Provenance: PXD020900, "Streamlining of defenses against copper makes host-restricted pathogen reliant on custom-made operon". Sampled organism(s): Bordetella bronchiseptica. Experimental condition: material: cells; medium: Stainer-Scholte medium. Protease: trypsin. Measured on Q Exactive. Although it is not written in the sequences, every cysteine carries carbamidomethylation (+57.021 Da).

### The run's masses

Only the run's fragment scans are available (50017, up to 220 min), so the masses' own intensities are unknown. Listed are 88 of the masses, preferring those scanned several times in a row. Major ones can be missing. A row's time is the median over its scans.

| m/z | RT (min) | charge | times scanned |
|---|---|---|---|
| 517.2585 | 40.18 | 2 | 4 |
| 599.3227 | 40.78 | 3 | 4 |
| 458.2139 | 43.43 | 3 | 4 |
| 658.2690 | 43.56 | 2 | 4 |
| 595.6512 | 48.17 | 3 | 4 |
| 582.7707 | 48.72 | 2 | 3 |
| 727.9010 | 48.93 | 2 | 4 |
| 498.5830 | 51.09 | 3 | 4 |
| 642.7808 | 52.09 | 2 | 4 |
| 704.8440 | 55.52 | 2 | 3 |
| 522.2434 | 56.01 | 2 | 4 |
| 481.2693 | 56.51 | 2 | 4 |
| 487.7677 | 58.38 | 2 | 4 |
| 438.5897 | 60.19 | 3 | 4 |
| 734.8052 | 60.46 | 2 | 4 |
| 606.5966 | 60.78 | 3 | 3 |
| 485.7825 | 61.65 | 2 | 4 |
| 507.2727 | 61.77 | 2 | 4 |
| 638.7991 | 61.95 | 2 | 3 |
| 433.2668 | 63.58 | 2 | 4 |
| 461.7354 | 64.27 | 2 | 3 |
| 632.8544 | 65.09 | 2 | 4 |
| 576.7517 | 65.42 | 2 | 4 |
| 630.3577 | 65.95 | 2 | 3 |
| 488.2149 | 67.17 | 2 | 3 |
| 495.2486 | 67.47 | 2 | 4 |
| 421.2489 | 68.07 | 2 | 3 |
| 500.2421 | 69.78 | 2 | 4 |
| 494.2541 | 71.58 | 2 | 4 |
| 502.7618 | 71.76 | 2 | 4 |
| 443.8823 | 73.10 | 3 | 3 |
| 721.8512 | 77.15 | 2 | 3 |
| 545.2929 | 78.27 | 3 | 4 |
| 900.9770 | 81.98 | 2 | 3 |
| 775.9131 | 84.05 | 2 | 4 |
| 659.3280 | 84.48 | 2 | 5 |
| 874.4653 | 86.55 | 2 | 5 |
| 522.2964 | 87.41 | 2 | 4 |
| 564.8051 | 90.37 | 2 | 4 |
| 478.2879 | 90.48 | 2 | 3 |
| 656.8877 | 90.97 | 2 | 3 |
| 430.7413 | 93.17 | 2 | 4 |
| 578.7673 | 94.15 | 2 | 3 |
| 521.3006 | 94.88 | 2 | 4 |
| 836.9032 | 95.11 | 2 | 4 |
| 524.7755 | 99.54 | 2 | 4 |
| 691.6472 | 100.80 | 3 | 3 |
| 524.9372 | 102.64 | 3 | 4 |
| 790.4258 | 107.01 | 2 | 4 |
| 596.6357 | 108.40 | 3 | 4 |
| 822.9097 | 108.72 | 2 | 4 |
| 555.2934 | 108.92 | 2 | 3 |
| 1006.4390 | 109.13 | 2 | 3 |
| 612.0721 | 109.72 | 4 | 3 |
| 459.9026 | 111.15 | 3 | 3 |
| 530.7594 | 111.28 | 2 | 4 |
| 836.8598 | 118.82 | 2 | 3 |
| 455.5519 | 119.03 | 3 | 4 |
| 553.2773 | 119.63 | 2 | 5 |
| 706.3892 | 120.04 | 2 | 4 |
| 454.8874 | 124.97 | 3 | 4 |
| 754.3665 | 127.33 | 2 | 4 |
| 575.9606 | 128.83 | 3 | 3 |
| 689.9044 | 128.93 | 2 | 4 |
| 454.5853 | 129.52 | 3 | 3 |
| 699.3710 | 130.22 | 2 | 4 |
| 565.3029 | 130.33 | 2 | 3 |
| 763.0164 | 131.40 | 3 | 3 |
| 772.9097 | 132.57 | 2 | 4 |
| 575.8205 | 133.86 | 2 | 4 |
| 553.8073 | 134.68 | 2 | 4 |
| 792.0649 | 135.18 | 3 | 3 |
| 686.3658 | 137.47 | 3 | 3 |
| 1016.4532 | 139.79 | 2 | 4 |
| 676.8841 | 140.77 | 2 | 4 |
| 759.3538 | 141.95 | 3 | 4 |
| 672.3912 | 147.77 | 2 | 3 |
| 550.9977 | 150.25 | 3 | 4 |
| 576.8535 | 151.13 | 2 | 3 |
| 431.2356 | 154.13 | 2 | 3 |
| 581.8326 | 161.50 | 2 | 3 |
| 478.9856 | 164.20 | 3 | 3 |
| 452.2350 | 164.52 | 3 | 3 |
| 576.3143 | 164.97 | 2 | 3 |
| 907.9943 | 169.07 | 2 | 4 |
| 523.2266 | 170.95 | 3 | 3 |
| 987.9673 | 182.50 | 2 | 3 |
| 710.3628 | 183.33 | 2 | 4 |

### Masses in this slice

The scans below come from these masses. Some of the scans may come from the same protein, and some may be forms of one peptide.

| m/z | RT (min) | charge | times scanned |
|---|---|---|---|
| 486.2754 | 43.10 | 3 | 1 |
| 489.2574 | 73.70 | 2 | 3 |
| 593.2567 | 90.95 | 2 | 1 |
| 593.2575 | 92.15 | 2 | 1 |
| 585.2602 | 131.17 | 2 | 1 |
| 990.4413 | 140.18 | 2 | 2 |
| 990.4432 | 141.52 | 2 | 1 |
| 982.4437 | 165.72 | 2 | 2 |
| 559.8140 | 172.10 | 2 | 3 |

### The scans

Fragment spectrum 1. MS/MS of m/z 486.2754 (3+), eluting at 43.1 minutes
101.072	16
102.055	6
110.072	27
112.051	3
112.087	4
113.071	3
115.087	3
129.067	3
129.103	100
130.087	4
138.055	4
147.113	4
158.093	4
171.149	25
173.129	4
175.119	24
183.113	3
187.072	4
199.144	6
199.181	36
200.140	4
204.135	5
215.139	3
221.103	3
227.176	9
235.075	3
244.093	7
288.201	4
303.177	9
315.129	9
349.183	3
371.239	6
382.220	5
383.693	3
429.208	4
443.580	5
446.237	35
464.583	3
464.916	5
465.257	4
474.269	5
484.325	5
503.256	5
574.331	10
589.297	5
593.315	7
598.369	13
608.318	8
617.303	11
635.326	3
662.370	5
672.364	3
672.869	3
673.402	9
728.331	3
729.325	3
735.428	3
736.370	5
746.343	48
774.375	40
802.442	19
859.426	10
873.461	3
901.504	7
Peak labels:
- 101.07: imm(Q)
- 102.06: imm(E)
- 112.09: imm(R-NH3)
- 158.09: y1-NH3
- 175.12: y1
- 349.18: y3
- 429.21: y4-NH3
- 446.24: y4
- 574.33: y5
- 608.32: y11++
- 672.36: y12++
- 672.87: y12++ isotope
- 673.40: y6
- 802.44: y7
- 901.50: y8
What it could be:
1. IKADQVEVKPSSR - 0.99
Another precursor seems to contribute: IIENAEGAR, charge 2, m/z 486.76; its peaks: b2 227.18, y3 303.18, y5 503.26, y6 617.30, y7 746.34, y8 859.43

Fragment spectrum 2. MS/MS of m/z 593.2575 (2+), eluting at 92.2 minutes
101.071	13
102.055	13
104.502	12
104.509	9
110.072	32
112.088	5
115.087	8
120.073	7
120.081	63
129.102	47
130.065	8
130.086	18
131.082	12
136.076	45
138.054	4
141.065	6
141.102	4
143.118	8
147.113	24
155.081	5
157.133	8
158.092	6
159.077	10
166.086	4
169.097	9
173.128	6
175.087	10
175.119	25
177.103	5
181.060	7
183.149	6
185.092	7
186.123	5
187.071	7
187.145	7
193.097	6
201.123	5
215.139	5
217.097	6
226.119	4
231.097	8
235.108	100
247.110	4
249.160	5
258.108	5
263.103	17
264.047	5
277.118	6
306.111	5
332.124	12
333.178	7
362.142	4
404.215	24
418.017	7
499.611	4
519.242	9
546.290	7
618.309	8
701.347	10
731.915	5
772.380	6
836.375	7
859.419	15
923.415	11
Peak labels:
- 102.06: imm(E)
- 120.08: imm(F)
- 129.10: y1-H2O
- 130.09: y1-NH3
- 147.11: y1
- 235.11: a2
- 258.11: AGE internal
- 263.10: b2
- 306.11: SAM(+15.99) internal
- 332.12: b3-H2O
- 333.18: y3
- 404.22: y4
- 519.24: y5
- 618.31: y6
- 701.35: y7-CH4SO
- 772.38: y8-CH4SO
- 859.42: y9-CH4SO
- 923.42: y9
What it could be:
1. DFSAM(+15.99)VDAGEK - 0.99

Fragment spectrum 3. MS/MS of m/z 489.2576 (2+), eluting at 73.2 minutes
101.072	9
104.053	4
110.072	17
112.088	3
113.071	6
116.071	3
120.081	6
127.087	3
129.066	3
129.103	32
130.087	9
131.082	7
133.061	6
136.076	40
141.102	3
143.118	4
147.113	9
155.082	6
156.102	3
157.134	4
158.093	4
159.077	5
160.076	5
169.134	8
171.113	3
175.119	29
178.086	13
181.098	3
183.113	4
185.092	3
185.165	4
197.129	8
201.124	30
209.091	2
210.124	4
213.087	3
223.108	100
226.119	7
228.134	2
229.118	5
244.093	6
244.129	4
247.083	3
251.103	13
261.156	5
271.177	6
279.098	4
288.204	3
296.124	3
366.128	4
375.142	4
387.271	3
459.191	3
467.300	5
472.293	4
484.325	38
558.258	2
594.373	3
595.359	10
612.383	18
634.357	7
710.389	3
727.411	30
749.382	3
Peak labels:
- 101.07: imm(Q)
- 112.09: imm(R-NH3)
- 136.08: imm(Y)
- 158.09: y1-NH3
- 169.13: PV-CO internal
- 175.12: y1
- 197.13: PV internal
- 223.11: a2
- 226.12: QP internal
- 244.09: DQ internal
- 251.10: b2
- 271.18: y2-NH3
- 279.10: YD internal
- 288.20: y2
- 366.13: b3
- 387.27: y3
- 467.30: y4-NH3
- 484.33: y4
- 595.36: y5-NH3
- 612.38: y5
- 710.39: y6-NH3
- 727.41: y6
What it could be:
1. SYDQPVIR - 0.99

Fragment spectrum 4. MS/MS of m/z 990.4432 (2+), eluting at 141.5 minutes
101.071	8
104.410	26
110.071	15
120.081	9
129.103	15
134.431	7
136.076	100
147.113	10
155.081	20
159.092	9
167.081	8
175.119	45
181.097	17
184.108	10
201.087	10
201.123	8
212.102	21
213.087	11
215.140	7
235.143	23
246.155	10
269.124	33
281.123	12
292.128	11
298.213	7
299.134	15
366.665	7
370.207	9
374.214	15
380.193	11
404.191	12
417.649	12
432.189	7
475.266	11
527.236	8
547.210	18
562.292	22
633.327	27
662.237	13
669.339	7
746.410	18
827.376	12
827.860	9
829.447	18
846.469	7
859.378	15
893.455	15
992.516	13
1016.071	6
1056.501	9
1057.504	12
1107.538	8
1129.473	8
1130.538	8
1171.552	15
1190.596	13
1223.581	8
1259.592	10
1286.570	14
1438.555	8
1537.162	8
Peak labels:
- 101.07: imm(Q)
- 136.08: imm(Y)
- 175.12: y1
- 235.14: a2
- 246.16: y2
- 269.12: PGN internal
- 374.21: y3
- 432.19: YPGN internal
- 475.27: y4
- 547.21: PGNYD internal
- 562.29: y5
- 633.33: y6
- 662.24: PGNYDD internal
- 746.41: y7
- 827.38: y15-CH4SO++
- 829.45: y8-CH4SO
- 859.38: y15++
- 893.46: y8
- 992.52: y9-CH4SO
- 1056.50: y9
- 1107.54: y10-CH4SO
- 1171.55: y10
- 1286.57: y11
What it could be:
1. VYPGNYDDYM(+15.99)LASTQAR - 0.99

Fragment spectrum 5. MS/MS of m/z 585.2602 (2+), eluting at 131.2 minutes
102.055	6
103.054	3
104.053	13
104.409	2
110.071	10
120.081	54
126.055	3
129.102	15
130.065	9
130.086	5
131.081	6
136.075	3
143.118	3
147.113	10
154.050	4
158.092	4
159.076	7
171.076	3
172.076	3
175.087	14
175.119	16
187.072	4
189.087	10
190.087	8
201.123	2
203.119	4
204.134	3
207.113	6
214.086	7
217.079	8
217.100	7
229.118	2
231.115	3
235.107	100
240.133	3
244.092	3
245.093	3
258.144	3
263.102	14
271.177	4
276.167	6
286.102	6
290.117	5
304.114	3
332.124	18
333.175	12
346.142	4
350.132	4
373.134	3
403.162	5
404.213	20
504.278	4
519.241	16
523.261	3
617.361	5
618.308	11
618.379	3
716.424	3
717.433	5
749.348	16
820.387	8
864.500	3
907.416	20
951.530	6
Against scan 2, this peptide measures about 15.99 Da lighter. The peaks in common include scan 2's b2, y1, y3, y4, y5 and y6. Shifted by that mass: scan 2's y9 to 907.42.
Peak labels:
- 102.06: imm(E)
- 104.05: imm(M)
- 120.08: imm(F)
- 129.10: y1-H2O
- 130.09: y1-NH3
- 131.08: SA-CO internal
- 147.11: y1
- 159.08: SA internal
- 187.07: DA internal
- 203.12: MV-CO internal
- 231.12: MV internal
- 235.11: a2
- 244.09: DAG internal
- 245.09: b2-H2O
- 258.14: y2-H2O
- 263.10: b2
- 290.12: SAM internal
- 332.12: b3-H2O
- 333.18: y3
- 346.14: MVD internal
- 350.13: b3
- 373.13: DAGE internal
- 403.16: b4-H2O
- 404.21: y4
- 519.24: y5
- 618.31: y6
- 749.35: y7
- 820.39: y8
- 907.42: y9
What it could be:
1. DFSAMVDAGEK - 0.99
Another precursor seems to contribute: SESFVLVETR, charge 2, m/z 583.80; its peaks: y1 175.12, b2 217.08, y2 276.17, b3 304.11, y4 504.28, y5 617.36, y6 716.42

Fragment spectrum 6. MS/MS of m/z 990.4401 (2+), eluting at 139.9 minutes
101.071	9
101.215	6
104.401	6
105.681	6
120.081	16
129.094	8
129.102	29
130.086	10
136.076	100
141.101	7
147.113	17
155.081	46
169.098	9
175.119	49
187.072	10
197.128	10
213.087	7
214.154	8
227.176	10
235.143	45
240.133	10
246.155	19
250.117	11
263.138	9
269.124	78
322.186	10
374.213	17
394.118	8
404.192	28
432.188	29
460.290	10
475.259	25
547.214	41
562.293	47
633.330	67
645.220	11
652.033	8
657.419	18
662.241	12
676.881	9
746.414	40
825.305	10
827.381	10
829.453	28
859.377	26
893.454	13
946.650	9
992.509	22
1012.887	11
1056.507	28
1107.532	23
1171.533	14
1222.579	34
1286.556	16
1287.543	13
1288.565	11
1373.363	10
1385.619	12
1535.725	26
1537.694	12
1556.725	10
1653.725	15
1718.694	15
The same precursor as scan 4, but 2 min earlier. Shared peaks include that scan's y5, y6, y7, y8, y9, y10, y11 and y15++.
Peak labels:
- 101.07: imm(Q)
- 136.08: imm(Y)
- 155.08: PG internal
- 175.12: y1
- 235.14: a2
- 246.16: y2
- 263.14: b2
- 269.12: PGN internal
- 374.21: y3
- 432.19: YPGN internal
- 475.26: y4
- 547.21: PGNYD internal
- 562.29: y5
- 633.33: y6
- 662.24: PGNYDD internal
- 746.41: y7
- 827.38: y15-CH4SO++
- 829.45: y8-CH4SO
- 859.38: y15++
- 893.45: y8
- 992.51: y9-CH4SO
- 1056.51: y9
- 1107.53: y10-CH4SO
- 1171.53: y10
- 1286.56: y11
What it could be:
1. VYPGNYDDYM(+15.99)LASTQAR - 0.99

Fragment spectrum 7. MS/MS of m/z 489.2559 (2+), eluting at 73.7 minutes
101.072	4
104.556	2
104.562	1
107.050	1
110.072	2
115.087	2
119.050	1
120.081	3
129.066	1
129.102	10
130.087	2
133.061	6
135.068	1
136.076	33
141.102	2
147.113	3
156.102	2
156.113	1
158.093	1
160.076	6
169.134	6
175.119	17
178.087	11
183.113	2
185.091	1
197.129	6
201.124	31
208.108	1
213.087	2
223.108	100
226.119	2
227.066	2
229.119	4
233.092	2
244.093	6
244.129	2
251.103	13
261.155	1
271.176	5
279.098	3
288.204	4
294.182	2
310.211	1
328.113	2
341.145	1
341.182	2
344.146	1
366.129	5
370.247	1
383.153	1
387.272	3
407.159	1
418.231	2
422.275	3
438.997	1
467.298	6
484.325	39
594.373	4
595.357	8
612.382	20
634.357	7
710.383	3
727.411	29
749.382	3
Same precursor as scan 3. Shared peaks include scan 3's b2, b3, y1, y2, y3, y4, y5 and y6.
Peak labels:
- 101.07: imm(Q)
- 136.08: imm(Y)
- 158.09: y1-NH3
- 169.13: PV-CO internal
- 175.12: y1
- 197.13: PV internal
- 223.11: a2
- 226.12: QP internal
- 233.09: b2-H2O
- 244.09: DQ internal
- 251.10: b2
- 271.18: y2-NH3
- 279.10: YD internal
- 288.20: y2
- 310.21: PVI internal
- 341.15: DQP internal
- 366.13: b3
- 370.25: y3-NH3
- 387.27: y3
- 407.16: YDQ internal
- 467.30: y4-NH3
- 484.33: y4
- 595.36: y5-NH3
- 612.38: y5
- 710.38: y6-NH3
- 727.41: y6
What it could be:
1. SYDQPVIR - 0.99

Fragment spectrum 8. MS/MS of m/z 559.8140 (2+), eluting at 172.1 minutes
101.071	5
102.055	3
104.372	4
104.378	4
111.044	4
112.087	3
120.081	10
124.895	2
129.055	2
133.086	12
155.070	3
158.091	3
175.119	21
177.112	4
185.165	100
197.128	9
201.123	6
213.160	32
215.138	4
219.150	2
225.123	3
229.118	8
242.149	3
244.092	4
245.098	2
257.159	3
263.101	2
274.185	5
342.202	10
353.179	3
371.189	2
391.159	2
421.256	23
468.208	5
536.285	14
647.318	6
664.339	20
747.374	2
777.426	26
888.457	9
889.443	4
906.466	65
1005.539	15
Peak labels:
- 101.07: imm(Q)
- 102.06: imm(E)
- 112.09: imm(R-NH3)
- 120.08: imm(F)
- 158.09: y1-NH3
- 175.12: y1
- 185.17: a2
- 201.12: VE-CO internal
- 213.16: b2
- 229.12: VE internal
- 242.15: LQ internal
- 244.09: QD internal
- 257.16: y2-NH3
- 263.10: DF internal
- 274.19: y2
- 342.20: b3
- 391.16: QDF internal
- 421.26: y3
- 536.29: y4
- 647.32: y5-NH3
- 664.34: y5
- 777.43: y6
- 888.46: y7-H2O
- 889.44: y7-NH3
- 906.47: y7
- 1005.54: y8
What it could be:
1. IVELQDFVR - 0.99

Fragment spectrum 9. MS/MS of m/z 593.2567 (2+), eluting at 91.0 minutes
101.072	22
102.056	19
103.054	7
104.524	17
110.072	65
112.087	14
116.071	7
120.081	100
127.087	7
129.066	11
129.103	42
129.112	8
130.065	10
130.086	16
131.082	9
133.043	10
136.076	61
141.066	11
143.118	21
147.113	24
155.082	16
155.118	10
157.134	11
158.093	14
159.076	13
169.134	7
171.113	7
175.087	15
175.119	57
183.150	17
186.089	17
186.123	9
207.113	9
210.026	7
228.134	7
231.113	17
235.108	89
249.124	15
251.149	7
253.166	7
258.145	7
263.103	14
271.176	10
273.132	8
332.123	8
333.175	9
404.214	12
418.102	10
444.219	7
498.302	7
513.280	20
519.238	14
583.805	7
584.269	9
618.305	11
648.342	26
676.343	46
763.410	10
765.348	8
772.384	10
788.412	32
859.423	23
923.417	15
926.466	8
The same precursor as scan 2. The peaks in common include that scan's b2, y1, y3, y4, y5, y6 and y9.
Peak labels:
- 102.06: imm(E)
- 120.08: imm(F)
- 129.10: y1-H2O
- 130.09: y1-NH3
- 147.11: y1
- 235.11: a2
- 258.15: y2-H2O
- 263.10: b2
- 332.12: b3-H2O
- 333.18: y3
- 404.21: y4
- 519.24: y5
- 618.31: y6
- 765.35: y7
- 772.38: y8-CH4SO
- 923.42: y9
What it could be:
1. DFSAM(+15.99)VDAGEK - 0.99

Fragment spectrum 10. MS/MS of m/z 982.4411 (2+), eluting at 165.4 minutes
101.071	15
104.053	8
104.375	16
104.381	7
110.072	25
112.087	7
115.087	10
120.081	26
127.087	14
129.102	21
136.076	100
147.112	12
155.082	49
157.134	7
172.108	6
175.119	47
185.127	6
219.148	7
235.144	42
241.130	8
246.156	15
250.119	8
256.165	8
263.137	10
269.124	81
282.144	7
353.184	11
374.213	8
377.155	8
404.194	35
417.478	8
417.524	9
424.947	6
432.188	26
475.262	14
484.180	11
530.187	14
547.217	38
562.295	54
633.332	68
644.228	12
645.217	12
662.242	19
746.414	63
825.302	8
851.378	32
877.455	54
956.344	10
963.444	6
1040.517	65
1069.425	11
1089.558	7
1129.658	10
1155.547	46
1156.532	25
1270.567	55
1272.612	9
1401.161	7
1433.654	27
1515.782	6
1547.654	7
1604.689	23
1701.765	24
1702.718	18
Relative to scan 6, this peptide measures about 16.00 Da lighter. Shared peaks include scan 6's b2, y1, y2, y3, y4, y5, y6 and y7. Shifted by that mass, divided by the ion's charge: scan 6's y8 to 877.46, y9 to 1040.52, y10 to 1155.55, y11 to 1270.57, y15++ to 851.38.
Peak labels:
- 101.07: imm(Q)
- 104.05: imm(M)
- 112.09: imm(R-NH3)
- 127.09: PG-CO internal
- 136.08: imm(Y)
- 155.08: PG internal
- 157.13: LA-CO internal
- 175.12: y1
- 185.13: LA internal
- 235.14: a2
- 246.16: y2
- 263.14: b2
- 269.12: PGN internal
- 374.21: y3
- 432.19: YPGN internal
- 475.26: y4
- 547.22: PGNYD internal
- 562.30: y5
- 633.33: y6
- 662.24: PGNYDD internal
- 746.41: y7
- 851.38: y15++
- 877.46: y8
- 1040.52: y9
- 1069.43: b9-H2O
- 1155.55: y10
- 1270.57: y11
- 1433.65: y12
- 1547.65: y13
- 1604.69: y14
- 1701.77: y15
What it could be:
1. VYPGNYDDYMLASTQAR - 0.99

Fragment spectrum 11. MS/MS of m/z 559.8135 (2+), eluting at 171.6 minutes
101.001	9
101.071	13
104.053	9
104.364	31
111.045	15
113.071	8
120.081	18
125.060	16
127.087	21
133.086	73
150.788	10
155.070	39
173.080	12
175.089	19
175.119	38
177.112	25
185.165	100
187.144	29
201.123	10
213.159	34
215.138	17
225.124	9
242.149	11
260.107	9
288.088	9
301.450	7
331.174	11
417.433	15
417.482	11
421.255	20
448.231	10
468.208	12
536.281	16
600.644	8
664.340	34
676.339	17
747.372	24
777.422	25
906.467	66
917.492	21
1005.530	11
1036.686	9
Same precursor as scan 8. Shared peaks include scan 8's b2, y1, y3, y4, y5, y6, y7 and y8.
Peak labels:
- 101.07: imm(Q)
- 120.08: imm(F)
- 175.12: y1
- 185.17: a2
- 213.16: b2
- 242.15: LQ internal
- 421.26: y3
- 536.28: y4
- 664.34: y5
- 777.42: y6
- 906.47: y7
- 1005.53: y8
What it could be:
1. IVELQDFVR - 0.99
Another precursor seems to contribute: AMGLAIDWSR, charge 2, m/z 560.28; its peaks: b3 260.11, y3 448.23, y5 676.34, y6 747.37

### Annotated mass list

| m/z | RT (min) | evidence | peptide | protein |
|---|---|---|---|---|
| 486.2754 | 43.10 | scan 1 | IKADQVEVKPSSR | ABC transporter, ATP-binding protein YbiT (A0ABR4RD17) |
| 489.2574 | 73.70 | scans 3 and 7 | SYDQPVIR | ABC transporter, ATP-binding protein YbiT (A0ABR4RD17) |
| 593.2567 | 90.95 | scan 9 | DFSAM(+15.99)VDAGEK | ABC transporter, ATP-binding protein YbiT (A0ABR4RD17) |
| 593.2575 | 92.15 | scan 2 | DFSAM(+15.99)VDAGEK | ABC transporter, ATP-binding protein YbiT (A0ABR4RD17) |
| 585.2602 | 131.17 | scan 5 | DFSAMVDAGEK | ABC transporter, ATP-binding protein YbiT (A0ABR4RD17) |
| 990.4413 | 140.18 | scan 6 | VYPGNYDDYM(+15.99)LASTQAR | ABC transporter, ATP-binding protein YbiT (A0ABR4RD17) |
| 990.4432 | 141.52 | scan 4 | VYPGNYDDYM(+15.99)LASTQAR | ABC transporter, ATP-binding protein YbiT (A0ABR4RD17) |
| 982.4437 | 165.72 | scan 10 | VYPGNYDDYMLASTQAR | ABC transporter, ATP-binding protein YbiT (A0ABR4RD17) |
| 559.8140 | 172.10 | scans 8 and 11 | IVELQDFVR | ABC transporter, ATP-binding protein YbiT (A0ABR4RD17) |

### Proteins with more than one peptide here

- Scans 1, 2, 3, 4, 5, 6, 7, 8, 9, 10 and 11: 5 peptides of ABC transporter, ATP-binding protein YbiT (L490_2851, A0ABR4RD17). These scans cover residues 232-248, 262-270, 292-304 and 330-348 of its 534 residues.